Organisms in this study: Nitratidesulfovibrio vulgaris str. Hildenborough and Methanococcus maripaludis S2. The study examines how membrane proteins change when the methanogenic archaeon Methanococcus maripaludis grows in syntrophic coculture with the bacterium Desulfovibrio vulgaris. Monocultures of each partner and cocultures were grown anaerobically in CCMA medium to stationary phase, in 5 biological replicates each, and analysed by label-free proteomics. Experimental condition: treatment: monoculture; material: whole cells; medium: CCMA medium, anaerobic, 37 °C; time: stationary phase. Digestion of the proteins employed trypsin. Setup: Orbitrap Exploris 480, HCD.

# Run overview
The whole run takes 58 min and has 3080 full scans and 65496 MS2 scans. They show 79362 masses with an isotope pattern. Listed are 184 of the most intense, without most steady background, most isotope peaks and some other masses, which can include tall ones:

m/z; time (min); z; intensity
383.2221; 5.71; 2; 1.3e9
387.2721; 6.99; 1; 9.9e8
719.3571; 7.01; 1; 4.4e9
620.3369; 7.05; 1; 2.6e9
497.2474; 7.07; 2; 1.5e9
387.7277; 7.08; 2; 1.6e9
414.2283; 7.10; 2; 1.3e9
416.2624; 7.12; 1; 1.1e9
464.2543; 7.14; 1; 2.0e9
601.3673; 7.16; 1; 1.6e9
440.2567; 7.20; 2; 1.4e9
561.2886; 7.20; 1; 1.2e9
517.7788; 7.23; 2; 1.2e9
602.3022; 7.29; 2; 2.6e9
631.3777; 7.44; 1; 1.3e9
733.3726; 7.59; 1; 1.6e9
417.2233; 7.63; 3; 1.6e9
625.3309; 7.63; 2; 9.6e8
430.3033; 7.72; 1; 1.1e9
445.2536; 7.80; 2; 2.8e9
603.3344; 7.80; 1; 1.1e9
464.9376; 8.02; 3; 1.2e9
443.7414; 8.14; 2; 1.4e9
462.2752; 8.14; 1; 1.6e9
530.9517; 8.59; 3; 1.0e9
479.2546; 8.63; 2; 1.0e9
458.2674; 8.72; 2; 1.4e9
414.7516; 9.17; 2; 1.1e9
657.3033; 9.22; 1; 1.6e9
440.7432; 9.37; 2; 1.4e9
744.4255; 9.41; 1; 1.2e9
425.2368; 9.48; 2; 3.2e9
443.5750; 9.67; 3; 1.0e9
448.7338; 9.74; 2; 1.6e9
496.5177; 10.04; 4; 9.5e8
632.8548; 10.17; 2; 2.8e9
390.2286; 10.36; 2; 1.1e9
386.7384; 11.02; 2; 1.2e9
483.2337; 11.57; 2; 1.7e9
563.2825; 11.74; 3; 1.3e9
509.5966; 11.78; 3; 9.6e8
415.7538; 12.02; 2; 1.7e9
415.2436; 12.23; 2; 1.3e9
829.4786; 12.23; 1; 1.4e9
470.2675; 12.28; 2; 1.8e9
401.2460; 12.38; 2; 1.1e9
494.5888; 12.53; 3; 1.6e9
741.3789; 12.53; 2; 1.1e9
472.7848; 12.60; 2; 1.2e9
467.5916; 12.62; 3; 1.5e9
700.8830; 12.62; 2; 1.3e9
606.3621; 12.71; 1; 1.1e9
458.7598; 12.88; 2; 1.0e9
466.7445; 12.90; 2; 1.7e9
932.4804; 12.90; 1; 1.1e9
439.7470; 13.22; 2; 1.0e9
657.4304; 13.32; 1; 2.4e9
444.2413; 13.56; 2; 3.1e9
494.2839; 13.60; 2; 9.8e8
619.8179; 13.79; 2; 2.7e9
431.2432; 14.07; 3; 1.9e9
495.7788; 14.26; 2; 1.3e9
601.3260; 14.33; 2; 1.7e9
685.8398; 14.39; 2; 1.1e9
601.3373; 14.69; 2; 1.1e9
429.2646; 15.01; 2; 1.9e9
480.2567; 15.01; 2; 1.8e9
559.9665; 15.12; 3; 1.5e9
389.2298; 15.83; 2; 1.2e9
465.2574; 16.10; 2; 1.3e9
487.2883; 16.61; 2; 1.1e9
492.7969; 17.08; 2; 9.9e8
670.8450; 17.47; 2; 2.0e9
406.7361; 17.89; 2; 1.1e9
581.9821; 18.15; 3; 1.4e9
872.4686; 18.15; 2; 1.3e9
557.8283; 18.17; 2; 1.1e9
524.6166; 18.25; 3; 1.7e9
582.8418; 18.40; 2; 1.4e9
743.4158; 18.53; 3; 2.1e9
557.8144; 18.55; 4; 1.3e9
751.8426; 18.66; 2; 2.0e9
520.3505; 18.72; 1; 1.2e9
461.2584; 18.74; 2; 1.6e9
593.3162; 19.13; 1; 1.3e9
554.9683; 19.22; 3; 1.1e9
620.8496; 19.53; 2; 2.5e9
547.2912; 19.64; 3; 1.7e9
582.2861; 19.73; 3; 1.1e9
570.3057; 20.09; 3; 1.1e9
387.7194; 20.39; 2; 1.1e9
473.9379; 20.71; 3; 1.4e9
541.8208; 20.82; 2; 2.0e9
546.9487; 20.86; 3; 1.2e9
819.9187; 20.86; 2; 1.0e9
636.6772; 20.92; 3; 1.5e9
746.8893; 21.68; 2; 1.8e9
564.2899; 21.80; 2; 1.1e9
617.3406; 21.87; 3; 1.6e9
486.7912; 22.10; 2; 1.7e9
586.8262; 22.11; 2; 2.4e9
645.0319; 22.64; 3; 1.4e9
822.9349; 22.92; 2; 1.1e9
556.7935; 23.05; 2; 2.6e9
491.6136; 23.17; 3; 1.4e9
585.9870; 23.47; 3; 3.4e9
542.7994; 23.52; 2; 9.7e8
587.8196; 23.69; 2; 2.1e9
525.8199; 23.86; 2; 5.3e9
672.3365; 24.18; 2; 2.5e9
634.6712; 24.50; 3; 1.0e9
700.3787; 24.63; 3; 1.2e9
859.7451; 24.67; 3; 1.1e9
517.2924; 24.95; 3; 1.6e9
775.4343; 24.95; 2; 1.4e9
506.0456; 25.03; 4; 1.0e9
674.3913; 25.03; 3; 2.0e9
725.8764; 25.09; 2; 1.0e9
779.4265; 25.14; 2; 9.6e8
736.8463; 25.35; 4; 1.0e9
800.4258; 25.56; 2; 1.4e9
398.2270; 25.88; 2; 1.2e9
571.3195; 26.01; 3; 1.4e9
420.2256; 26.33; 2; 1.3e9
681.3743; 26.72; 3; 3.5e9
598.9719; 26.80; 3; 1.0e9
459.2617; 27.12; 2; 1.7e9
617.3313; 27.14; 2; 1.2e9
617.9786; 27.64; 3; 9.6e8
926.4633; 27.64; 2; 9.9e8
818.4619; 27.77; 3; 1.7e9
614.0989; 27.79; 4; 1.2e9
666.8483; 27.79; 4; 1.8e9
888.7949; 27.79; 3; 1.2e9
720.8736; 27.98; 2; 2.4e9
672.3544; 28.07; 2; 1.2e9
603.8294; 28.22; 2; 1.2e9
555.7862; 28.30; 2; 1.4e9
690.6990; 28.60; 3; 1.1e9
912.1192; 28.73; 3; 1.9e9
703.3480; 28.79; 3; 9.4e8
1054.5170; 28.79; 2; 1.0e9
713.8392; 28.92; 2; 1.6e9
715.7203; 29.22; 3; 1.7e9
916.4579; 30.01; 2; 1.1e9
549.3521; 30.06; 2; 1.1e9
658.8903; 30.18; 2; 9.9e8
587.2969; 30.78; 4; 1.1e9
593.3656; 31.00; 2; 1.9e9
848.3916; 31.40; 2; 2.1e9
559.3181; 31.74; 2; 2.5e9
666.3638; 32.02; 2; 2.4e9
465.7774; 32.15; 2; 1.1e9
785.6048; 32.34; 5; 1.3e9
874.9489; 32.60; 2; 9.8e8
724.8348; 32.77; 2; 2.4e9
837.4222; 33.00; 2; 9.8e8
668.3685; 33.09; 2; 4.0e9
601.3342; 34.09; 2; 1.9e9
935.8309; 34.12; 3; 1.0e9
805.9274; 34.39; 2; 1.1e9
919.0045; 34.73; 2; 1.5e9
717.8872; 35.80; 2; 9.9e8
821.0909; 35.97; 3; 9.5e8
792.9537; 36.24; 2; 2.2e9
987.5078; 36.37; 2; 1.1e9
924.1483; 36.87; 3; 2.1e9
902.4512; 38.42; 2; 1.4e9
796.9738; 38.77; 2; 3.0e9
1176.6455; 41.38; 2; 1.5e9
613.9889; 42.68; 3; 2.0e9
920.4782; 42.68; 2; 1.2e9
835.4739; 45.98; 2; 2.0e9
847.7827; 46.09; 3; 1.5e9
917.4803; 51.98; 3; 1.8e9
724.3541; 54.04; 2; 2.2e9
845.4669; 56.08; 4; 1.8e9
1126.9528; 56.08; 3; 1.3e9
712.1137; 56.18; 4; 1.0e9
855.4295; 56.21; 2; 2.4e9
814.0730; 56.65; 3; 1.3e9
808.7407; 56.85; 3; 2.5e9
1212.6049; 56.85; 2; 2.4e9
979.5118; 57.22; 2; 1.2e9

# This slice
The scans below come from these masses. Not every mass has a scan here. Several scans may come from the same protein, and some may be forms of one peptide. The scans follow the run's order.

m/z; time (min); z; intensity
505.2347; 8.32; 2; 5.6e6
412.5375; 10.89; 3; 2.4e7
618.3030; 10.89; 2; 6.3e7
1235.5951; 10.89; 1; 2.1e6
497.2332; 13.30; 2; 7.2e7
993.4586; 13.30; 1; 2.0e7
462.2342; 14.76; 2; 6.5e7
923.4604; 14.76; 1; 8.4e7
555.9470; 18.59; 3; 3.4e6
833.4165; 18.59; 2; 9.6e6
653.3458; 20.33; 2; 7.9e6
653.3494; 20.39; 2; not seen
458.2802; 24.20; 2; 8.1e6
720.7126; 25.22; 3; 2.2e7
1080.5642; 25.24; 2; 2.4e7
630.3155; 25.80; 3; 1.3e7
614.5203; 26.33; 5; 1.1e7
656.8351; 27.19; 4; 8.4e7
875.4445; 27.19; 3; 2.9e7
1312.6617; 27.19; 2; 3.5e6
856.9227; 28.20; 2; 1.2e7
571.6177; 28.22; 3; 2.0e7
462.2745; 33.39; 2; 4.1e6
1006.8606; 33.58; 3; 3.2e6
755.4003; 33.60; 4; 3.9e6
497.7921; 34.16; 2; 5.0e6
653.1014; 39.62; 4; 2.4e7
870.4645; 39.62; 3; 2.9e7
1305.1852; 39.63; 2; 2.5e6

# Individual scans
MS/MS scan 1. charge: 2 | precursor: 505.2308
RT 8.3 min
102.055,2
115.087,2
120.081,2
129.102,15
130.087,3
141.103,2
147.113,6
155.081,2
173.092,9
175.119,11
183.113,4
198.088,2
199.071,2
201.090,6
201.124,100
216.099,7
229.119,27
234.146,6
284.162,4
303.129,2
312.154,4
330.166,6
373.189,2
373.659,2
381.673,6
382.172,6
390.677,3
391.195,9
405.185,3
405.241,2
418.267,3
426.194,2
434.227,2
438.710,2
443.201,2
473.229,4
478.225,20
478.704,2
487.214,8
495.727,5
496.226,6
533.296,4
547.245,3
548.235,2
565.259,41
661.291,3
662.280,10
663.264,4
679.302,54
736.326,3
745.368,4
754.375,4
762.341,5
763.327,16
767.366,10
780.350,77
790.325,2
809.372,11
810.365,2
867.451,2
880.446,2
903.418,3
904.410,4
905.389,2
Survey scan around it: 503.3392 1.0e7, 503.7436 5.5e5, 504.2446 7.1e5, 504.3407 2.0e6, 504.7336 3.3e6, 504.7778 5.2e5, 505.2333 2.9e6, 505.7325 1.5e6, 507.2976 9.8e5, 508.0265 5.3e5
Candidate: AEM[Oxidation]EDAISK - near certain, 98%
Fragment annotation:
- 102.055: Imm-E
- 129.102: y1-H2O
- 130.087: y1-NH3
- 147.113: y1
- 173.092: a2
- 201.090: b2
- 201.124: y4-NH3++
- 234.146: y2
- 373.189: y7-CH4SO++
- 405.185: y7++
- 418.267: y4
- 473.229: p-CH4SO++
- 496.226: p-H2O++
- 533.296: y5
- 809.372: y7

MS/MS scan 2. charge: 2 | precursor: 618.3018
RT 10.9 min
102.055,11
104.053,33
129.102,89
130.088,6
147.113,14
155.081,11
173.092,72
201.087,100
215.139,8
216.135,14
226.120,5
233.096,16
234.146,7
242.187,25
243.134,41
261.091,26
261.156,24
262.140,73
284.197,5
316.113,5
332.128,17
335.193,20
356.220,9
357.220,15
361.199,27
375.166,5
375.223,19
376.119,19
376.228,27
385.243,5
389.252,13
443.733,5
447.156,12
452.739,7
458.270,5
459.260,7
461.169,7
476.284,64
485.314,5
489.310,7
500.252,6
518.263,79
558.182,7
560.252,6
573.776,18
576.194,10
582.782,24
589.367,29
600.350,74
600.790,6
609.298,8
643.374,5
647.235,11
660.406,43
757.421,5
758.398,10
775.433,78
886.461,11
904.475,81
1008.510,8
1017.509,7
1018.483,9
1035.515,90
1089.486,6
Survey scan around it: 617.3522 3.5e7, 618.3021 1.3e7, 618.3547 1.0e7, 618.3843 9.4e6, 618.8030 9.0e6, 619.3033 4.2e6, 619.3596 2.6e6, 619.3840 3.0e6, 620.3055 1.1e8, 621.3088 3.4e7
Against scan 1, the neutral mass is about 226.14 Da heavier. Shared peaks include scan 1's b2 and y1. Moved by the same mass, divided by the ion's charge: scan 1's y7 to 1035.515 (y9 here), y7++ to 518.263 (y9++ here).
Candidate: AEMEDAISKNK - near certain, 99%
Fragment annotation:
- 102.055: Imm-E
- 104.053: Imm-M
- 129.102: y1-H2O
- 130.088: y1-NH3
- 147.113: y1
- 173.092: a2
- 201.087: b2
- 216.135: int(SK)
- 233.096: int(EM-CO)
- 261.091: int(EM)
- 261.156: y2
- 316.113: int(EDA)
- 332.128: b3
- 376.119: int(MED)
- 389.252: y3
- 443.733: y8-H2O++
- 447.156: int(MEDA)
- 452.739: y8++
- 458.270: y4-H2O
- 459.260: y4-NH3
- 461.169: b4
- 476.284: y4
- 518.263: y9++
- 558.182: b5-H2O
- 573.776: y10-H2O++
- 576.194: b5
- 582.782: y10++
- 589.367: y5
- 609.298: p-H2O++
- 643.374: y6-NH3
- 647.235: b6
- 660.406: y6
- 757.421: y7-H2O
- 775.433: y7
- 886.461: y8-H2O
- 904.475: y8
- 1017.509: y9-H2O
- 1018.483: y9-NH3
- 1035.515: y9
- 1089.486: b10

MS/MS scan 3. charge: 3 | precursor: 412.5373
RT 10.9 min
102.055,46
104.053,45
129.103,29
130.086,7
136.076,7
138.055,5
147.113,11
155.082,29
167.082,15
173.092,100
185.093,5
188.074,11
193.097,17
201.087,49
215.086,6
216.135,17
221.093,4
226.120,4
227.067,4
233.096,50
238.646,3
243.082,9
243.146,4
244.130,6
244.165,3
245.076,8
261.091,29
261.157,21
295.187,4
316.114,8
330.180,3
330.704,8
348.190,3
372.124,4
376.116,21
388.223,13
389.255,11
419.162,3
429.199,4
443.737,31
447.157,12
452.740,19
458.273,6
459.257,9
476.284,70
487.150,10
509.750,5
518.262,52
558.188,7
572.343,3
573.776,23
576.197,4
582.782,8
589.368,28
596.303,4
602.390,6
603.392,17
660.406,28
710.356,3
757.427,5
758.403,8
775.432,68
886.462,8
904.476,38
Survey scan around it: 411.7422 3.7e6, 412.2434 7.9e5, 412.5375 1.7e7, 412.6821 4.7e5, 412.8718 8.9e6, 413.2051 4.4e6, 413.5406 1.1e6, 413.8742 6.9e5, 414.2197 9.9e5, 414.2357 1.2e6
The same neutral mass as scan 2, in a different charge state and at about the same time. The peaks in common include that scan's y4, y5, y6, y7, y8, y8++, y9++ and y10++.
Candidate: AEMEDAISKNK - near certain, 99%
Fragment annotation:
- 102.055: Imm-E
- 104.053: Imm-M
- 129.103: y1-H2O
- 130.086: y1-NH3
- 147.113: y1
- 173.092: a2
- 201.087: b2
- 216.135: int(SK)
- 227.067: int(ED-H2O)
- 233.096: int(EM-CO)
- 238.646: y4++
- 243.082: int(EM-H2O)
- 243.146: y2-H2O
- 244.130: y2-NH3
- 245.076: int(ED)
- 261.091: int(EM)
- 261.157: y2
- 295.187: y5++
- 316.114: int(EDA)
- 330.180: int(SKN)
- 330.704: y6++
- 376.116: int(MED)
- 388.223: y7++
- 389.255: y3
- 429.199: int(EDAI)
- 443.737: y8-H2O++
- 447.157: int(MEDA)
- 452.740: y8++
- 458.273: y4-H2O
- 459.257: y4-NH3
- 476.284: y4
- 509.750: y9-NH3++
- 518.262: y9++
- 558.188: b5-H2O
- 572.343: y5-NH3
- 573.776: y10-H2O++
- 576.197: b5
- 582.782: y10++
- 589.368: y5
- 660.406: y6
- 757.427: y7-H2O
- 758.403: y7-NH3
- 775.432: y7
- 886.462: y8-H2O
- 904.476: y8

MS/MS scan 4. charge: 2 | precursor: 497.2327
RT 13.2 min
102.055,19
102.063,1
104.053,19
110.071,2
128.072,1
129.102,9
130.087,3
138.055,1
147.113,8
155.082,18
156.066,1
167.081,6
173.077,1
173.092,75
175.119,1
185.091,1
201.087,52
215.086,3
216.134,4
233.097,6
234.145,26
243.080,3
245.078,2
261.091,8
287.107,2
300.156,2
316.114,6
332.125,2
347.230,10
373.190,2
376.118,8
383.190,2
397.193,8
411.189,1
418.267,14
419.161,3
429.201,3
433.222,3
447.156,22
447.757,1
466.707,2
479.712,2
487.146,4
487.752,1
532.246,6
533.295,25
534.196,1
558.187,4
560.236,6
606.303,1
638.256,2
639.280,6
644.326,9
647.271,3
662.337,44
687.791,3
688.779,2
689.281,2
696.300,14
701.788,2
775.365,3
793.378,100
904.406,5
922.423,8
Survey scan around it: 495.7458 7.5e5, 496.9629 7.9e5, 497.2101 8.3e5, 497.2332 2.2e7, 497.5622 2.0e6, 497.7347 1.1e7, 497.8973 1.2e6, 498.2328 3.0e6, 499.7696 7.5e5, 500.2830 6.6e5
Relative to scan 1, this peptide measures about 16.00 Da lighter. Shared peaks include that scan's b2, y1, y2, y4 and y5. Shifted by that mass, divided by the ion's charge: scan 1's y7 to 793.378, y7++ to 397.193.
Candidate: AEMEDAISK - near certain, 99%
Fragment annotation:
- 102.055: Imm-E
- 104.053: Imm-M
- 129.102: y1-H2O
- 130.087: y1-NH3
- 147.113: y1
- 173.092: a2
- 201.087: b2
- 216.134: y2-H2O
- 233.097: int(EM-CO)
- 234.145: y2
- 243.080: int(EM-H2O)
- 245.078: int(ED)
- 261.091: int(EM)
- 300.156: int(DAI)
- 316.114: int(EDA)
- 332.125: b3
- 347.230: y3
- 376.118: int(MED)
- 397.193: y7++
- 418.267: y4
- 429.201: int(EDAI)
- 447.156: int(MEDA)
- 533.295: y5
- 558.187: b5-H2O
- 644.326: y6-H2O
- 662.337: y6
- 775.365: y7-H2O
- 793.378: y7
- 904.406: y8-H2O
- 922.423: y8

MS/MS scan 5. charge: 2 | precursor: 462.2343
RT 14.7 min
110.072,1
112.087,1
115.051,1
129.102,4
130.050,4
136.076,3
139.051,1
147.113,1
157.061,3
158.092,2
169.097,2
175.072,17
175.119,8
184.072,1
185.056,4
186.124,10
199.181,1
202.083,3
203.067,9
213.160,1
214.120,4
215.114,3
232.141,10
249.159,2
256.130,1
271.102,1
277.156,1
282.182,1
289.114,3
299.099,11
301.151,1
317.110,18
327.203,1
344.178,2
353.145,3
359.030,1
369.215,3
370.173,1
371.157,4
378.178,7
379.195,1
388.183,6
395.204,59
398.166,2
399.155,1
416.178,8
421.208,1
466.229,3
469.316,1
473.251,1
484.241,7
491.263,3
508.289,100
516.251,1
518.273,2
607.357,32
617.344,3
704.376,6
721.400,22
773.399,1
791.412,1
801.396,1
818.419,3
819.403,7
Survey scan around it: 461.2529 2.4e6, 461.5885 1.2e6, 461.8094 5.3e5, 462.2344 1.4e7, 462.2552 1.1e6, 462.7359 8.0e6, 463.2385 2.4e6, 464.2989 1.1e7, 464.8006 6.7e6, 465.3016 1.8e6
Candidate: DSNVIYGR - near certain, 99%
Fragment annotation:
- 112.087: Imm-R-NH3
- 136.076: Imm-Y
- 158.092: y1-NH3
- 175.072: a2
- 175.119: y1
- 184.072: int(SN-H2O)
- 185.056: b2-H2O
- 186.124: int(NV-CO)
- 202.083: int(SN)
- 203.067: b2
- 213.160: int(VI)
- 214.120: int(NV)
- 215.114: y2-NH3
- 232.141: y2
- 249.159: int(IY-CO)
- 277.156: int(IY)
- 289.114: a3
- 299.099: b3-H2O
- 301.151: int(SNV)
- 317.110: b3
- 327.203: int(NVI)
- 378.178: y3-NH3
- 388.183: a4
- 395.204: y3
- 398.166: b4-H2O
- 399.155: b4-NH3
- 416.178: b4
- 491.263: y4-NH3
- 508.289: y4
- 607.357: y5
- 704.376: y6-NH3
- 721.400: y6
- 791.412: y7-NH3

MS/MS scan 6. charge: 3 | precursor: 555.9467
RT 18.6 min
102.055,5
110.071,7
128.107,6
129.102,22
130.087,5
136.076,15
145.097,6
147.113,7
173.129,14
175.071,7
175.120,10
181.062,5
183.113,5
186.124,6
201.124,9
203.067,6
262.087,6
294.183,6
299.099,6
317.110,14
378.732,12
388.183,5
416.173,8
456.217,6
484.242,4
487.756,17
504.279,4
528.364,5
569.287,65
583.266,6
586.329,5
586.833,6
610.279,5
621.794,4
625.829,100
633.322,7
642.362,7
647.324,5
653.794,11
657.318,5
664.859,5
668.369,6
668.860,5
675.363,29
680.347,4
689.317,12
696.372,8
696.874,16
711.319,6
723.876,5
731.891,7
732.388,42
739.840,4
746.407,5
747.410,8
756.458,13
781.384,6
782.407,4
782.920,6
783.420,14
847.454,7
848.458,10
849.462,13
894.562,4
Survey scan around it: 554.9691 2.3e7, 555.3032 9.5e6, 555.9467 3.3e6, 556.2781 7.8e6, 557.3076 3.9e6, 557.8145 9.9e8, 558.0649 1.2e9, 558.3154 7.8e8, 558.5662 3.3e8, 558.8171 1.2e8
Compared with scan 5, the neutral mass is about 742.36 Da heavier. The peaks in common include scan 5's b2, b3 and y1.
Candidate: DSNVIYGREGITGER - very likely, 90%
Fragment annotation:
- 102.055: Imm-E
- 136.076: Imm-Y
- 175.071: a2
- 175.120: y1
- 203.067: b2
- 299.099: b3-H2O
- 317.110: b3
- 487.756: y9++
- 569.287: y10++
- 625.829: y11++
- 675.363: y12++
- 723.876: y13-NH3++
- 732.388: y13++
Likely also present: NM[Oxidation]TLEELSR (2+, m/z 554.77): b2 262.087, y4 504.279, y5 633.322, y6 746.407, y7 847.454

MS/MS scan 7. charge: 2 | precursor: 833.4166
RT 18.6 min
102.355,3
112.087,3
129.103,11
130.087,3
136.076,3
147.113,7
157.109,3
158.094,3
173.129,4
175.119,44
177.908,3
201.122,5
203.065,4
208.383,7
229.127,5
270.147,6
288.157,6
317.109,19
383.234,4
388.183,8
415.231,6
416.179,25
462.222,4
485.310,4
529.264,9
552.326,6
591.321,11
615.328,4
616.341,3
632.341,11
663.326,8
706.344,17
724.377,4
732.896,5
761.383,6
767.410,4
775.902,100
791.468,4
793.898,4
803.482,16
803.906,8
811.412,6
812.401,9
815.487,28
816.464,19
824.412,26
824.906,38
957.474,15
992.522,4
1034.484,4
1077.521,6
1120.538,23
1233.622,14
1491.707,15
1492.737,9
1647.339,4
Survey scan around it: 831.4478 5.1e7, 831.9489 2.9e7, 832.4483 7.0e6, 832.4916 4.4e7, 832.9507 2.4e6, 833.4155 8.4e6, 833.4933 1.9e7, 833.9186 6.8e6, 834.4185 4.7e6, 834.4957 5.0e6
Same neutral mass as scan 6, in a different charge state and at about the same time. Recurring here: scan 6's b2, b3 and y1.
Candidate: DSNVIYGREGITGER - near certain, 99%
Fragment annotation:
- 112.087: Imm-R-NH3
- 136.076: Imm-Y
- 157.109: y1-H2O
- 158.094: y1-NH3
- 175.119: y1
- 203.065: b2
- 317.109: b3
- 388.183: a4
- 416.179: b4
- 462.222: y4
- 529.264: b5
- 632.341: y6
- 761.383: y7
- 775.902: y14++
- 824.412: p-H2O++
- 824.906: p-NH3++
- 957.474: y9-NH3
- 1034.484: b9
- 1120.538: y10-NH3
- 1233.622: y11-NH3
- 1491.707: b14

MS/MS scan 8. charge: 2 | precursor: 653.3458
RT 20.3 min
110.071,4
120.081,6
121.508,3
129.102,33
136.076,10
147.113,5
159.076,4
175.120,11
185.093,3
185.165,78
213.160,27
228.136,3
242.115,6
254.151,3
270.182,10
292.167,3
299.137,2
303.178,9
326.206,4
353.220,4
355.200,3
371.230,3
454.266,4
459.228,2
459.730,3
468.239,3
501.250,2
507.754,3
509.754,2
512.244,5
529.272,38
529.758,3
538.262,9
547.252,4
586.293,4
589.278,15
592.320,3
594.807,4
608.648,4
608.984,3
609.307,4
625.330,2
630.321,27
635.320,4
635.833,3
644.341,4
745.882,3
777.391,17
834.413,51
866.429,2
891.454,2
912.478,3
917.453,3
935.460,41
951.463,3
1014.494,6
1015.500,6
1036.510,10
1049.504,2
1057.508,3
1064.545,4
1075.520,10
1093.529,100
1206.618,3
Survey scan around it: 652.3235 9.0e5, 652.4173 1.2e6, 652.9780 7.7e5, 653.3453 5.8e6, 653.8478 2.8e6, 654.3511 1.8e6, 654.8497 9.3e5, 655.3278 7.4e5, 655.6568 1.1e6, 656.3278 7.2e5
Candidate: VIGTTGFTPEQR - near certain, 99%
Fragment annotation:
- 120.081: Imm-F
- 159.076: int(GT)
- 175.120: y1
- 185.165: a2
- 213.160: b2
- 270.182: b3
- 303.178: y2
- 353.220: b4-H2O
- 371.230: b4
- 454.266: b5-H2O
- 459.228: y8-H2O++
- 459.730: y8-H2O++ iso1
- 468.239: y8++
- 509.754: y9-H2O++
- 512.244: y4-NH3
- 529.272: y4
- 538.262: y10-H2O++
- 594.807: y11-H2O++
- 630.321: y5
- 644.341: p-H2O++
- 777.391: y6
- 834.413: y7
- 917.453: y8-H2O
- 935.460: y8
- 1036.510: y9
- 1075.520: y10-H2O
- 1093.529: y10
- 1206.618: y11

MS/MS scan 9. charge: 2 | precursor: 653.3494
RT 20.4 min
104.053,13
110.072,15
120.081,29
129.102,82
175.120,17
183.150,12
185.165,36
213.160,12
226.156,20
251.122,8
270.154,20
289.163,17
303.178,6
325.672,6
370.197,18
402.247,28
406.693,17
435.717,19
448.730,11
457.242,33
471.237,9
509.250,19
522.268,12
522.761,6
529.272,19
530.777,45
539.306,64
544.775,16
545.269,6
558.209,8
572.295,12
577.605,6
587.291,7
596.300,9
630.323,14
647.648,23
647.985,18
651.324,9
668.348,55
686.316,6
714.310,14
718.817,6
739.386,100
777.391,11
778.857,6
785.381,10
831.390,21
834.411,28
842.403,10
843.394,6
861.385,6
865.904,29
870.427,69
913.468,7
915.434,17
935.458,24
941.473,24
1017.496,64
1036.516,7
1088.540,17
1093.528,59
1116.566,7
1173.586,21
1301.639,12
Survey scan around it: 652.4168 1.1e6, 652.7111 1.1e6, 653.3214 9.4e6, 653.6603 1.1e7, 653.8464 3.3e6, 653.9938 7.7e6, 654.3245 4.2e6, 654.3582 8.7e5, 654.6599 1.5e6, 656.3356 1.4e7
Same precursor as scan 8 and at about the same time. The peaks in common include scan 8's y2, y4, y5, y6, y7, y8, y9 and y10.
Candidate: VIGTTGFTPEQR - near certain, 99%
Fragment annotation:
- 120.081: Imm-F
- 175.120: y1
- 185.165: a2
- 213.160: b2
- 303.178: y2
- 529.272: y4
- 630.323: y5
- 777.391: y6
- 834.411: y7
- 935.458: y8
- 1036.516: y9
- 1093.528: y10

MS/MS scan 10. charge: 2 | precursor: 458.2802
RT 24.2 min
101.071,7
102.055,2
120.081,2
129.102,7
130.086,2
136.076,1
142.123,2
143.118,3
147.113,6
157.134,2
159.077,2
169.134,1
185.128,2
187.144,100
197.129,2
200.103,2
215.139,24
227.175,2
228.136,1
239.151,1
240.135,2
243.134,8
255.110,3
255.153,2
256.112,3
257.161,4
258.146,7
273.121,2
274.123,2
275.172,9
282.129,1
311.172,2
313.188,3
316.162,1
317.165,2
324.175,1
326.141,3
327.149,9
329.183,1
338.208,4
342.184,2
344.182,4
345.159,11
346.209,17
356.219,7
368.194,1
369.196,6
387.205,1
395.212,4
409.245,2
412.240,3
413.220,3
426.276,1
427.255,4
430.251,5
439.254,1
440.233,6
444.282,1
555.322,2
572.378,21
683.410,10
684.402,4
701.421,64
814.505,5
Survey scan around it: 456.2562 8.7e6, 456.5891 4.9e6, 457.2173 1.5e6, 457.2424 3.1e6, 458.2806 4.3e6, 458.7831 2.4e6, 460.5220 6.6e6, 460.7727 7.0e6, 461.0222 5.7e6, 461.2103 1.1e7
Candidate: TLELLAQK - near certain, 99%
Fragment annotation:
- 101.071: Imm-Q
- 102.055: Imm-E
- 129.102: y1-H2O
- 130.086: y1-NH3
- 147.113: y1
- 157.134: int(LA-CO)
- 185.128: int(LA)
- 187.144: a2
- 197.129: b2-H2O
- 200.103: int(AQ)
- 215.139: b2
- 227.175: int(LL)
- 243.134: int(LE)
- 257.161: y2-H2O
- 258.146: y2-NH3
- 275.172: y2
- 313.188: int(LAQ)
- 329.183: y3-NH3
- 338.208: int(LEL-H2O)
- 344.182: b3
- 346.209: y3
- 356.219: int(LEL)
- 427.255: int(ELLA)
- 439.254: b4-H2O
- 572.378: y5
- 683.410: y6-H2O
- 701.421: y6
- 814.505: y7

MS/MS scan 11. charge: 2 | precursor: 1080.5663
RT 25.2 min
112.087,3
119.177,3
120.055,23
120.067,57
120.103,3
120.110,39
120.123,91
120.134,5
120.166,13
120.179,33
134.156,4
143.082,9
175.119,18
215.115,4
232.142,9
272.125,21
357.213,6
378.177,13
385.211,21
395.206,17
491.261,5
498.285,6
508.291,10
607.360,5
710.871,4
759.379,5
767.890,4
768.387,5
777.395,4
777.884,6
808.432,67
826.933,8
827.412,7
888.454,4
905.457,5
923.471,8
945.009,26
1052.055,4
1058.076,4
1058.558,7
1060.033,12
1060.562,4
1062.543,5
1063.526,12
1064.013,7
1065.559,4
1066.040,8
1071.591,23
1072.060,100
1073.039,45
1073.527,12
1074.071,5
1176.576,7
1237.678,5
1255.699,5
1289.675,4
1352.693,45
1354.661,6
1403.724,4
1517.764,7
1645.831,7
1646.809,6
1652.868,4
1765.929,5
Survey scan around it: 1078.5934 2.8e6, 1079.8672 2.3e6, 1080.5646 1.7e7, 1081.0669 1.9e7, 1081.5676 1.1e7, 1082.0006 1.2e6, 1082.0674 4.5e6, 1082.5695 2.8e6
Against scan 5, this peptide measures about 1236.66 Da heavier. The peaks in common include scan 5's y1, y2, y3, y4 and y5. Moved by the same mass: scan 5's b4 to 1652.868 (b15 here).
Candidate: AAEIIQNNLNRDSNVIYGR - near certain, 99%
Fragment annotation:
- 112.087: Imm-R-NH3
- 143.082: b2
- 175.119: y1
- 215.115: y2-NH3
- 232.142: y2
- 272.125: b3
- 357.213: a4
- 378.177: y3-NH3
- 385.211: b4
- 395.206: y3
- 491.261: y4-NH3
- 498.285: b5
- 508.291: y4
- 607.360: y5
- 710.871: y12++
- 759.379: y13-NH3++
- 767.890: y13++
- 768.387: b14-H2O++
- 777.395: b14++
- 808.432: y7
- 826.933: b15++
- 888.454: y15++
- 905.457: y8-H2O
- 923.471: y8
- 945.009: y16++
- 1062.543: y9-NH3
- 1072.060: p-NH3++
- 1176.576: y10-NH3
- 1237.678: b11
- 1289.675: y11-NH3
- 1352.693: b12
- 1403.724: y12-NH3
- 1517.764: y13-NH3
- 1645.831: y14-NH3
- 1652.868: b15
- 1765.929: b16

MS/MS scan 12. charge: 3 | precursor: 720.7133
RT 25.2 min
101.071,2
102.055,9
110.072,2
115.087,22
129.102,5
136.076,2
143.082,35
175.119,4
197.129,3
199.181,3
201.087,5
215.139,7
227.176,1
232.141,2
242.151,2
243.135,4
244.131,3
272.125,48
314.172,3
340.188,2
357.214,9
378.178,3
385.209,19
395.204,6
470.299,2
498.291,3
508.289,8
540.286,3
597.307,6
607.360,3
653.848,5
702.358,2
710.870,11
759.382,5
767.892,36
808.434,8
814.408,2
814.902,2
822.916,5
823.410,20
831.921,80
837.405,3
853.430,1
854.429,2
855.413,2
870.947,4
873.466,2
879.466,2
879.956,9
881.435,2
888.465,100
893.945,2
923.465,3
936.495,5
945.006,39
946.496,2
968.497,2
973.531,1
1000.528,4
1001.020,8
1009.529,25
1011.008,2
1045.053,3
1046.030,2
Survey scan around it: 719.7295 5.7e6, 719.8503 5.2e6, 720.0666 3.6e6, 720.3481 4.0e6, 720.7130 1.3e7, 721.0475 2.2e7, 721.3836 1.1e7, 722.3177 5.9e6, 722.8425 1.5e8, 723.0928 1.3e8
The same neutral mass as scan 11, at another charge and at about the same time. The peaks in common include that scan's y4, y5, y7, y8, y12++, y13++, y15++ and y16++.
Candidate: AAEIIQNNLNRDSNVIYGR - near certain, 99%
Fragment annotation:
- 101.071: Imm-Q
- 102.055: Imm-E
- 115.087: a2
- 136.076: Imm-Y
- 143.082: b2
- 175.119: y1
- 199.181: int(II-CO)
- 201.087: int(AE)
- 215.139: int(EI-CO)
- 227.176: int(II)
- 232.141: y2
- 242.151: int(IQ)
- 243.135: int(EI)
- 244.131: a3
- 272.125: b3
- 314.172: int(AEI)
- 357.214: a4
- 378.178: y3-NH3
- 385.209: b4
- 395.204: y3
- 470.299: a5
- 498.291: b5
- 508.289: y4
- 540.286: y9++
- 597.307: y10++
- 607.360: y5
- 653.848: y11++
- 702.358: y12-NH3++
- 710.870: y12++
- 759.382: y13-NH3++
- 767.892: y13++
- 808.434: y7
- 822.916: y14-H2O++
- 823.410: y14-NH3++
- 831.921: y14++
- 837.405: b8-NH3
- 879.466: y15-H2O++
- 879.956: y15-NH3++
- 888.465: y15++
- 923.465: y8
- 936.495: y16-NH3++
- 945.006: y16++
- 1000.528: y17-H2O++
- 1001.020: y17-NH3++
- 1009.529: y17++
- 1045.053: y18++

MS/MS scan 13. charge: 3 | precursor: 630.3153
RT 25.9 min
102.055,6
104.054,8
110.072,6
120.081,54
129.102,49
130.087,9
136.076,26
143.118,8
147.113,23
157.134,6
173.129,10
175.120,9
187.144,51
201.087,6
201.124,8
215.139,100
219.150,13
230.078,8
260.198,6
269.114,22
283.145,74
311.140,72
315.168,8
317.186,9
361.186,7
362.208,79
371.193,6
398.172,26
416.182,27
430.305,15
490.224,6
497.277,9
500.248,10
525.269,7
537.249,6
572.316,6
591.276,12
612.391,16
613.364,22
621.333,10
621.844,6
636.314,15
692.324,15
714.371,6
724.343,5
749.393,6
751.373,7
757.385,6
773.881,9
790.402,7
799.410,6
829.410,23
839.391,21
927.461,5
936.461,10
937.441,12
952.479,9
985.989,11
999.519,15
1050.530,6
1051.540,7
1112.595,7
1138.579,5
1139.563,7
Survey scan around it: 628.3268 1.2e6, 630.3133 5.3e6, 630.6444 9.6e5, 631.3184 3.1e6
Candidate: GGDIVGDHSVIFTTEGER - very likely, 90%
Fragment annotation:
- 102.055: Imm-E
- 110.072: Imm-H
- 120.081: Imm-F
- 175.120: y1
- 230.078: b3
- 361.186: y3
- 490.224: y4
- 591.276: y5
- 692.324: y6
- 724.343: y13++
- 773.881: y14++
- 839.391: y7
- 937.441: b10
- 952.479: y8
- 1050.530: b11
- 1051.540: y9
- 1138.579: y10

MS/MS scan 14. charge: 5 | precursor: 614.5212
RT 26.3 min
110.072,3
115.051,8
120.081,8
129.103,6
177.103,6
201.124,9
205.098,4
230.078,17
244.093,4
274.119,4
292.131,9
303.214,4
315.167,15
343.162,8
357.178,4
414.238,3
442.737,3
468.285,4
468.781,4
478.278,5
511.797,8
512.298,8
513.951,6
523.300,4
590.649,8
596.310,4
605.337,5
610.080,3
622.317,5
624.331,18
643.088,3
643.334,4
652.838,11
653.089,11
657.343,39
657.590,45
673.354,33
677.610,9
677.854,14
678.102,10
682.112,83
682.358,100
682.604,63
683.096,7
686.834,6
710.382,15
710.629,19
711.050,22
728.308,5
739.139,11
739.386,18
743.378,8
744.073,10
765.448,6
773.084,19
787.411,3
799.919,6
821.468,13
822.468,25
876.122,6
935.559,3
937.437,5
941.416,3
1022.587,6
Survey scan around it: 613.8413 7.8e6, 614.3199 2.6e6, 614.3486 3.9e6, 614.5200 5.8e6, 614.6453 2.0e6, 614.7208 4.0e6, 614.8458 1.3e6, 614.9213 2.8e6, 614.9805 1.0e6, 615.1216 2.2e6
Candidate: GGDIVGDHSVIFTTEGERLELSHRVTSR as its M+1 isotope - very likely, 85%; or GGDIVGDHTVIFTTDGERLELSHRVTSR as its M+1 isotope - long shot, 5%
Fragment annotation for the first candidate:
- 110.072: Imm-H
- 115.051: b2
- 120.081: Imm-F
- 230.078: b3
- 315.167: a4
- 343.162: b4
- 478.278: y8++
- 513.951: y13+++
- 590.649: y15+++
- 624.331: y16+++
- 673.354: y17+++
- 711.050: y18+++
- 744.073: y19+++
- 773.084: y20+++
- 876.122: y23+++
- 937.437: b10

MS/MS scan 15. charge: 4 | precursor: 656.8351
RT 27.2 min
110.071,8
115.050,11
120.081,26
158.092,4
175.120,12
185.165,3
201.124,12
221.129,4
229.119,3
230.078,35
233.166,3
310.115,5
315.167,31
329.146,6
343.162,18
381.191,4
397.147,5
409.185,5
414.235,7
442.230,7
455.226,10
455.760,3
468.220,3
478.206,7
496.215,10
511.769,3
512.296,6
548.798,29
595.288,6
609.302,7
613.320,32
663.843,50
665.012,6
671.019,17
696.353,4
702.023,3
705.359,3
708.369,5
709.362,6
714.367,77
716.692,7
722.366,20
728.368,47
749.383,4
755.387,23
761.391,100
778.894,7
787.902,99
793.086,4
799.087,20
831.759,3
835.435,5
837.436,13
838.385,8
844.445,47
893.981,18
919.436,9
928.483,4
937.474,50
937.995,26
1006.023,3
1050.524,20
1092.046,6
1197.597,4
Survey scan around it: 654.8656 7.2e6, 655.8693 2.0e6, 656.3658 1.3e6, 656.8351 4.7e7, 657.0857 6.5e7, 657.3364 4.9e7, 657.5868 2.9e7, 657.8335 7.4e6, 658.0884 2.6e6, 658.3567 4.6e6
Relative to scan 13, the neutral mass is about 735.39 Da heavier. Recurring here: scan 13's b3, b11 and y1. Moved by the same mass, divided by the ion's charge: scan 13's y13++ to 1092.046 (y19++ here).
Candidate: GGDIVGDHSVIFTTEGERLELSHR - near certain, 99%
Fragment annotation:
- 110.071: Imm-H
- 115.050: b2
- 120.081: Imm-F
- 158.092: y1-NH3
- 175.120: y1
- 201.124: int(LS)
- 229.119: int(DI)
- 230.078: b3
- 310.115: int(GDH)
- 315.167: a4
- 343.162: b4
- 397.147: int(GDHS)
- 409.185: int(VGDH)
- 414.235: a5
- 442.230: b5
- 511.769: y8-NH3++
- 512.296: y4
- 548.798: y9++
- 613.320: y10++
- 663.843: y11++
- 671.019: y17+++
- 705.359: y12-H2O++
- 709.362: y18+++
- 714.367: y12++
- 728.368: y19+++
- 761.391: y20+++
- 778.894: y13-H2O++
- 787.902: y13++
- 799.087: y21+++
- 835.435: y14-H2O++
- 837.436: y22+++
- 844.445: y14++
- 893.981: y15++
- 919.436: b10-H2O
- 928.483: y16-H2O++
- 1006.023: y17++
- 1050.524: b11
- 1092.046: y19++
- 1197.597: b12

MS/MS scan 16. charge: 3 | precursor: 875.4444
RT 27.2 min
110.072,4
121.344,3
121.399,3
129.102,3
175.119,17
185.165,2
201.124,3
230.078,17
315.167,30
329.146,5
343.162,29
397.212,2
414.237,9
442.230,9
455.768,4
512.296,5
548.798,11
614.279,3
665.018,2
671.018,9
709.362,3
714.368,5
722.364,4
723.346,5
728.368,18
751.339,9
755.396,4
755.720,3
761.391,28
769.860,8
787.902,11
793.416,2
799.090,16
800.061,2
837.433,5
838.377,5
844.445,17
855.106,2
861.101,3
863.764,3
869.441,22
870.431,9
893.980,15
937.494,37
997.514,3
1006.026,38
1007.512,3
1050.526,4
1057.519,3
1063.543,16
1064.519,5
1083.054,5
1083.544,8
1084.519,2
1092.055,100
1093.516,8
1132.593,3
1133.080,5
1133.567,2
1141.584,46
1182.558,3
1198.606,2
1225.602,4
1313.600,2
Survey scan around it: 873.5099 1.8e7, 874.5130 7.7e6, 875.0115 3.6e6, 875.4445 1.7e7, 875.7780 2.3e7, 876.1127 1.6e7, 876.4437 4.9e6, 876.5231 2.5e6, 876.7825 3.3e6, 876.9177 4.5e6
The same neutral mass as scan 15, at another charge and at about the same time. Shared peaks include that scan's y12++, y13++, y14++, y15++, y17++, y19++, y21+++ and y22+++.
Candidate: GGDIVGDHSVIFTTEGERLELSHR - near certain, 99%
Fragment annotation:
- 110.072: Imm-H
- 175.119: y1
- 201.124: int(LS)
- 230.078: b3
- 315.167: a4
- 343.162: b4
- 414.237: a5
- 442.230: b5
- 455.768: y7++
- 512.296: y4
- 548.798: y9++
- 614.279: b7
- 714.368: y12++
- 723.346: a8
- 751.339: b8
- 787.902: y13++
- 799.090: y21+++
- 837.433: y22+++
- 838.377: b9
- 844.445: y14++
- 869.441: p-H2O+++
- 893.980: y15++
- 937.494: y16++
- 997.514: y17-NH3++
- 1006.026: y17++
- 1050.526: b11
- 1063.543: y18++
- 1083.054: y19-H2O++
- 1083.544: y19-NH3++
- 1092.055: y19++
- 1133.080: y20-NH3++
- 1141.584: y20++
- 1225.602: b23++

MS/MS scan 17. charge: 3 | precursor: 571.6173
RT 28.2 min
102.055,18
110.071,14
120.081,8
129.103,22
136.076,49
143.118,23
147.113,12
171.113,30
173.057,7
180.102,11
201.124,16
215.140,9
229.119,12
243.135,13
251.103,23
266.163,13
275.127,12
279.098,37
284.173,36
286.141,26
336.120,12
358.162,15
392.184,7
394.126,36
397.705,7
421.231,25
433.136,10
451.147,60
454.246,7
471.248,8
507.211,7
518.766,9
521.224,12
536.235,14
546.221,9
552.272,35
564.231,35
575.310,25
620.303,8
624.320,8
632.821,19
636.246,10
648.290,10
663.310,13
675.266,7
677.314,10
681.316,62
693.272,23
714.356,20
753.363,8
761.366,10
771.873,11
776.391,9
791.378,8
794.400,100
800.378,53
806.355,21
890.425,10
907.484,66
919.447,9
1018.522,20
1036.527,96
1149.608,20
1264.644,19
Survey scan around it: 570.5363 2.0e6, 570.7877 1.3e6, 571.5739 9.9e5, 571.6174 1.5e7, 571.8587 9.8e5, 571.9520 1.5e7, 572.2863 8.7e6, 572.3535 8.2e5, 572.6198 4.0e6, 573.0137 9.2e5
Candidate: LGDYDIEILEMHHK - near certain, 99%
Fragment annotation:
- 102.055: Imm-E
- 110.071: Imm-H
- 129.103: y1-H2O
- 136.076: Imm-Y
- 143.118: a2
- 147.113: y1
- 171.113: b2
- 173.057: int(GD)
- 201.124: int(DI-CO)
- 215.140: int(IE-CO)
- 229.119: int(DI)
- 243.135: int(IE)
- 251.103: int(DY-CO)
- 266.163: y2-H2O
- 275.127: int(HH)
- 279.098: int(DY)
- 284.173: y2
- 286.141: b3
- 336.120: int(GDY)
- 358.162: int(DIE)
- 392.184: int(YDI)
- 394.126: int(DYD)
- 397.705: y6++
- 421.231: y3
- 451.147: int(GDYD)
- 454.246: y7++
- 471.248: int(DIEI)
- 507.211: int(DYDI)
- 518.766: y8++
- 521.224: int(YDIE)
- 536.235: a5
- 546.221: b5-H2O
- 552.272: y4
- 564.231: b5
- 575.310: y9++
- 632.821: y10++
- 663.310: y5-H2O
- 677.314: b6
- 681.316: y5
- 714.356: y11++
- 771.873: y12++
- 776.391: y6-H2O
- 791.378: y13-H2O++
- 794.400: y6
- 800.378: y13++
- 806.355: b7
- 907.484: y7
- 919.447: b8
- 1018.522: y8-H2O
- 1036.527: y8
- 1149.608: y9
- 1264.644: y10

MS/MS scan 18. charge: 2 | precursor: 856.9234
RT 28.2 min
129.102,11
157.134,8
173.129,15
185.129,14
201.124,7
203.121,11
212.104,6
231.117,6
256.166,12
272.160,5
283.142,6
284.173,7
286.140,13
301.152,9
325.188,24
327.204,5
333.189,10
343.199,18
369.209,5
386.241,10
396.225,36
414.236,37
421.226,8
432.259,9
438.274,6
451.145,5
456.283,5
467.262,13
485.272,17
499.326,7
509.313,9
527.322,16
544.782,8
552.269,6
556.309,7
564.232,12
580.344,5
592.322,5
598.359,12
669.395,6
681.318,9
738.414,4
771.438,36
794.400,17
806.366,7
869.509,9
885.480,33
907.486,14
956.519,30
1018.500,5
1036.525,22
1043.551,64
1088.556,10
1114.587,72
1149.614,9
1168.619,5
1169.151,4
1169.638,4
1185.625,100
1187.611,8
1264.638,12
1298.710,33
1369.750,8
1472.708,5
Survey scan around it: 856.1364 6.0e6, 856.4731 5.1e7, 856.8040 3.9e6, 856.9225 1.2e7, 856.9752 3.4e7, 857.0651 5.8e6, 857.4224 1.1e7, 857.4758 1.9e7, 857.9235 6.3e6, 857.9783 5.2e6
Same neutral mass as scan 17, in a different charge state and at about the same time. Recurring here: scan 17's y3, y4, y5, y6, y7, y8, y9 and y10.
Candidate: LGDYDIEILEMHHK - very likely, 90%
Fragment annotation:
- 129.102: y1-H2O
- 284.173: y2
- 286.140: b3
- 421.226: y3
- 552.269: y4
- 564.232: b5
- 681.318: y5
- 794.400: y6
- 806.366: b7
- 907.486: y7
- 1036.525: y8
- 1149.614: y9
- 1264.638: y10
Likely also present: ALASAIAASANPEIVSAR (2+, m/z 856.47): b2 185.129, b3 256.166, y3 333.189, b4 343.199, b5 414.236, y4 432.259, b6 527.322, b7 598.359, b8 669.395, y7 771.438, y8 885.480, y9 956.519, y10 1043.551, y11 1114.587, y12 1185.625, y13 1298.710, y14 1369.750

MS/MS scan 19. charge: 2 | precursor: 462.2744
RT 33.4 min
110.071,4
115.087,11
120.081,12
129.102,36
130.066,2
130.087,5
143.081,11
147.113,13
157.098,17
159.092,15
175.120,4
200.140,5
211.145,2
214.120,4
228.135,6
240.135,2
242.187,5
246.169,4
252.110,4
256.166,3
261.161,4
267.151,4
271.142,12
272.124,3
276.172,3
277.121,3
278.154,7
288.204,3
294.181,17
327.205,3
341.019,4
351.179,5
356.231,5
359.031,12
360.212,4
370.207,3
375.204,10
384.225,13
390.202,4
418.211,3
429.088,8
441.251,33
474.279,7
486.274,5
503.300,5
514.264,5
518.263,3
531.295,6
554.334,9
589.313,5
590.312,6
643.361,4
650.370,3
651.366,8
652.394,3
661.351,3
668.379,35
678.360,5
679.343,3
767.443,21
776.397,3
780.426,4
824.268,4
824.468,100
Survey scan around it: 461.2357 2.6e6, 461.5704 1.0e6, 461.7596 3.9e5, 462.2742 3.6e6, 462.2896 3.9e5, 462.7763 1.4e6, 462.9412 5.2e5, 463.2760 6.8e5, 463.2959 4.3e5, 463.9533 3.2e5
Candidate: VGVNIFFK - near certain, 99%
Fragment annotation:
- 120.081: Imm-F
- 129.102: a2
- 130.087: y1-NH3
- 147.113: y1
- 157.098: b2
- 200.140: int(NI-CO)
- 214.120: int(VN)
- 228.135: int(NI)
- 256.166: b3
- 261.161: int(IF)
- 271.142: int(GVN)
- 276.172: y2-H2O
- 294.181: y2
- 327.205: int(VNI)
- 370.207: b4
- 375.204: int(NIF)
- 384.225: y6++
- 441.251: y3
- 554.334: y4
- 668.379: y5
- 767.443: y6
- 824.468: y7

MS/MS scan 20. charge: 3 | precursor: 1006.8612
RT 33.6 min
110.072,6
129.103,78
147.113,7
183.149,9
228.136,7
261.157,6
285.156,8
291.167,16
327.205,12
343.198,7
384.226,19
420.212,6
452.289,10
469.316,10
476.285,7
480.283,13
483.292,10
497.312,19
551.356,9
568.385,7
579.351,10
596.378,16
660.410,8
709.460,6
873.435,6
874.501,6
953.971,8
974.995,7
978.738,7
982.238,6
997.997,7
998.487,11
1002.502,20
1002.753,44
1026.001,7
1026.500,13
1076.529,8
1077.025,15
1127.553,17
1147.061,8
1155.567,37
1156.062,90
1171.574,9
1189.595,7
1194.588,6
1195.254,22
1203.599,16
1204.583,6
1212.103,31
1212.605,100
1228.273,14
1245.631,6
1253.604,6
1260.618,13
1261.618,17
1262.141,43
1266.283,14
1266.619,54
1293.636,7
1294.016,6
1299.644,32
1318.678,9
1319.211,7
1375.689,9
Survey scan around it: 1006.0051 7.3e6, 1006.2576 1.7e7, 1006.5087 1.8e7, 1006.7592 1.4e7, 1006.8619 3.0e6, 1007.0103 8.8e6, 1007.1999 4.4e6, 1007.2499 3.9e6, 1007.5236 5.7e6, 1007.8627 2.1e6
Against scan 3, this peptide measures about 1782.97 Da heavier. Recurring here: scan 3's y1, y2, y4 and y6.
Candidate: LGVNLVIGTTGFTPEQRAEMEDAISKNK - very likely, 90%
Fragment annotation:
- 129.103: y1-H2O
- 147.113: y1
- 261.157: y2
- 327.205: int(VNL)
- 384.226: b4
- 469.316: a5
- 476.285: y4
- 480.283: b5-NH3
- 497.312: b5
- 568.385: a6
- 579.351: b6-NH3
- 596.378: b6
- 660.410: y6
- 709.460: b7
- 873.435: y15++
- 1026.001: y18++
- 1026.500: y18++ iso1
- 1076.529: y19++
- 1077.025: y19++ iso1
- 1147.061: y21-NH3++
- 1155.567: y21++
- 1156.062: y21++ iso1
- 1171.574: b22-NH3++
- 1203.599: y22-NH3++
- 1212.103: y22++
- 1261.618: y23++

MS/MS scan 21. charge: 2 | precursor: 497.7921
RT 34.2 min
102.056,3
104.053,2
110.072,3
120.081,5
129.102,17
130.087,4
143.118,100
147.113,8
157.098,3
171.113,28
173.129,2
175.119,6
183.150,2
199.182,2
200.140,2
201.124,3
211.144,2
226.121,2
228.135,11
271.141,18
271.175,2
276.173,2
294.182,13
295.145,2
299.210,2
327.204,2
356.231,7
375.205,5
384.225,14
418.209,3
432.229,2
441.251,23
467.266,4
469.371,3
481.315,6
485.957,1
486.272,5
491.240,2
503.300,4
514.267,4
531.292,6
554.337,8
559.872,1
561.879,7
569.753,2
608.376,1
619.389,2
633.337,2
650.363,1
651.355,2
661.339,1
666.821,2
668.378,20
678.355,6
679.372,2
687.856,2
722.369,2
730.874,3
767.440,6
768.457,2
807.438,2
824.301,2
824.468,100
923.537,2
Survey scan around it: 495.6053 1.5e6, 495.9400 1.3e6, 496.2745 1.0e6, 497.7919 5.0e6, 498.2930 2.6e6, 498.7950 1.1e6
Compared with scan 19, this peptide measures about 71.04 Da heavier. Shared peaks include that scan's y1, y2, y5, y6, y6++ and y7. Moved by the same mass: that scan's b2 to 228.135 (b3 here), b3 to 327.204 (b4 here), b4 to 441.251 (b5 here).
Candidate: AVGVNIFFK - near certain, 99%
Fragment annotation:
- 120.081: Imm-F
- 129.102: y1-H2O
- 130.087: y1-NH3
- 143.118: a2
- 147.113: y1
- 157.098: int(VG)
- 171.113: b2
- 200.140: a3
- 228.135: b3
- 271.141: int(GVN)
- 276.173: y2-H2O
- 294.182: y2
- 295.145: int(FF)
- 299.210: a4
- 327.204: b4
- 375.205: int(NIF)
- 384.225: y6++
- 441.251: b5
- 651.355: y5-NH3
- 668.378: y5
- 767.440: y6
- 807.438: y7-NH3
- 824.468: y7
- 923.537: y8

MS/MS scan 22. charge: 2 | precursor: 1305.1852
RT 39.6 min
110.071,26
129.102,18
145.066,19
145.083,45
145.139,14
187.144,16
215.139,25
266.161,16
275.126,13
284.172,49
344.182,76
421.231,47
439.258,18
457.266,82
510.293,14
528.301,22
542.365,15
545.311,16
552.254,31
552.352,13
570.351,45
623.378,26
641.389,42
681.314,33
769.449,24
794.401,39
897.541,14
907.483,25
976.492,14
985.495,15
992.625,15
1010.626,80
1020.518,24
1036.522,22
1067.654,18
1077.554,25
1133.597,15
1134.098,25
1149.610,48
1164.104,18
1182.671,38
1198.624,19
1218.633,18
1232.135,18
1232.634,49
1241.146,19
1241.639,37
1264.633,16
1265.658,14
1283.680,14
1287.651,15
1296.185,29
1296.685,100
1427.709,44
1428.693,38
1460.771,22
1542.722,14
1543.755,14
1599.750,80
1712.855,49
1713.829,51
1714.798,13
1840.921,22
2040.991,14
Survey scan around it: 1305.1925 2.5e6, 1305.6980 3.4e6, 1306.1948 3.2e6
Against scan 18, the neutral mass is about 896.52 Da heavier. Shared peaks include scan 18's y2, y3, y5, y6, y7, y8, y9 and y10. Shifted by that mass: that scan's b3 to 1182.671 (b11 here), b5 to 1460.771 (b13 here).
Candidate: TLELLAQKLGDYDIEILEMHHK - near certain, 99%
Fragment annotation:
- 110.071: Imm-H
- 129.102: y1-H2O
- 187.144: a2
- 215.139: b2
- 266.161: y2-H2O
- 275.126: int(HH)
- 284.172: y2
- 344.182: b3
- 421.231: y3
- 439.258: b4-H2O
- 457.266: b4
- 570.351: b5
- 623.378: b6-H2O
- 641.389: b6
- 681.314: y5
- 769.449: b7
- 794.401: y6
- 897.541: b8
- 907.483: y7
- 976.492: y16-NH3++
- 992.625: b9-H2O
- 1010.626: b9
- 1020.518: y17++
- 1036.522: y8
- 1067.654: b10
- 1133.597: y19++
- 1134.098: y19++ iso1
- 1149.610: y9
- 1182.671: b11
- 1232.135: b21++
- 1232.634: b21++ iso1
- 1264.633: y10
- 1296.185: p-H2O++
- 1296.685: p-NH3++
- 1427.709: y11
- 1460.771: b13
- 1542.722: y12
- 1599.750: y13
- 1840.921: y15

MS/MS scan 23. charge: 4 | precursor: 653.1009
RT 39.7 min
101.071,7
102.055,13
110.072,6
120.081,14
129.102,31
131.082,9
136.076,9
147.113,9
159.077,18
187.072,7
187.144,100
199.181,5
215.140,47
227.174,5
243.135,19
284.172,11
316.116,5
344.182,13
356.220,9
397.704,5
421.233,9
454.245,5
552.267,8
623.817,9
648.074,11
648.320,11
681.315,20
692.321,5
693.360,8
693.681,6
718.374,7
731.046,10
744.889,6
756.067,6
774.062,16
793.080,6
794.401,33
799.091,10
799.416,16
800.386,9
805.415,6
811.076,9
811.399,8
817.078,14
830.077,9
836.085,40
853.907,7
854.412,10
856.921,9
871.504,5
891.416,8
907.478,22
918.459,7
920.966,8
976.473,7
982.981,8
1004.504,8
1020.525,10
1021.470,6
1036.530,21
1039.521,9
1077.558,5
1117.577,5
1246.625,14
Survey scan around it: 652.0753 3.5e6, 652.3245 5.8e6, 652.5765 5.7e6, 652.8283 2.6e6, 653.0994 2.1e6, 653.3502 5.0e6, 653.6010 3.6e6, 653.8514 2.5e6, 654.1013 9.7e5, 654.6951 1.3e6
The same neutral mass as scan 22, in a different charge state and at about the same time. The peaks in common include scan 22's b3, y2, y3, y5, y6, y7, y8 and y17++.
Candidate: TLELLAQKLGDYDIEILEMHHK - near certain, 99%
Fragment annotation:
- 101.071: Imm-Q
- 102.055: Imm-E
- 110.072: Imm-H
- 129.102: y1-H2O
- 136.076: Imm-Y
- 147.113: y1
- 187.144: a2
- 199.181: int(LL-CO)
- 215.140: b2
- 227.174: int(LL)
- 243.135: int(LE)
- 284.172: y2
- 344.182: b3
- 356.220: int(LEL)
- 397.704: y6++
- 421.233: y3
- 454.245: y7++
- 552.267: y4
- 623.817: y10-H2O++
- 681.315: y5
- 718.374: y18+++
- 756.067: y19+++
- 794.401: y6
- 799.091: y20+++
- 800.386: y13++
- 856.921: y14++
- 907.478: y7
- 920.966: y15++
- 976.473: y16-NH3++
- 1020.525: y17++
- 1036.530: y8
- 1246.625: y10-H2O

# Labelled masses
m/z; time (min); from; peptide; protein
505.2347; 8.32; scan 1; AEM[Oxidation]EDAISK; dapB
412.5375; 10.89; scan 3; AEMEDAISKNK; dapB
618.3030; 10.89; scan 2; AEMEDAISKNK; dapB
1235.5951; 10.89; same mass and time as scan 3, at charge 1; AEMEDAISKNK; dapB
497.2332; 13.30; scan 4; AEMEDAISK; dapB
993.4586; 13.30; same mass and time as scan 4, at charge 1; AEMEDAISK; dapB
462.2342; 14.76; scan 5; DSNVIYGR; dapB
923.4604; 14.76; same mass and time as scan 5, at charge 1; DSNVIYGR; dapB
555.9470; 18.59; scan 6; DSNVIYGREGITGER; dapB
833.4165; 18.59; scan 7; DSNVIYGREGITGER; dapB
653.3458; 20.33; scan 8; VIGTTGFTPEQR; dapB
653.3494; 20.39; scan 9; VIGTTGFTPEQR; dapB
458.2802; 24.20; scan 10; TLELLAQK; dapB
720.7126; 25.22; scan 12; AAEIIQNNLNRDSNVIYGR; dapB
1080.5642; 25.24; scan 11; AAEIIQNNLNRDSNVIYGR; dapB
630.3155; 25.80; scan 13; GGDIVGDHSVIFTTEGER; dapB
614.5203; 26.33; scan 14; GGDIVGDHSVIFTTEGERLELSHRVTSR as its M+1 isotope; dapB
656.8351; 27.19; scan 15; GGDIVGDHSVIFTTEGERLELSHR; dapB
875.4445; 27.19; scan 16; GGDIVGDHSVIFTTEGERLELSHR; dapB
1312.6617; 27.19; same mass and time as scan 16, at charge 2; GGDIVGDHSVIFTTEGERLELSHR; dapB
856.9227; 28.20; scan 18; LGDYDIEILEMHHK; dapB
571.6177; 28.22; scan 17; LGDYDIEILEMHHK; dapB
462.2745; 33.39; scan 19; VGVNIFFK; dapB
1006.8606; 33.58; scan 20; LGVNLVIGTTGFTPEQRAEMEDAISKNK; dapB
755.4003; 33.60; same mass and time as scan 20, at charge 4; LGVNLVIGTTGFTPEQRAEMEDAISKNK; dapB
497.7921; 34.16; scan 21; AVGVNIFFK; dapB
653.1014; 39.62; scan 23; TLELLAQKLGDYDIEILEMHHK; dapB
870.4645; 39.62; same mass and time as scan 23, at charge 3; TLELLAQKLGDYDIEILEMHHK; dapB
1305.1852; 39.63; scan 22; TLELLAQKLGDYDIEILEMHHK; dapB

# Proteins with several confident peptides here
- Scans 1, 2, 3, 4, 5, 6, 7, 8, 9, 10, 11, 12, 13, 14, 15, 16, 17, 18, 19, 20, 21, 22 and 23: 15 peptides of 4-hydroxy-tetrahydrodipicolinate reductase (dapB, Q6LYR5). These scans cover residues 95-122, 132-162, 175-200 and 212-239 of its 270 residues.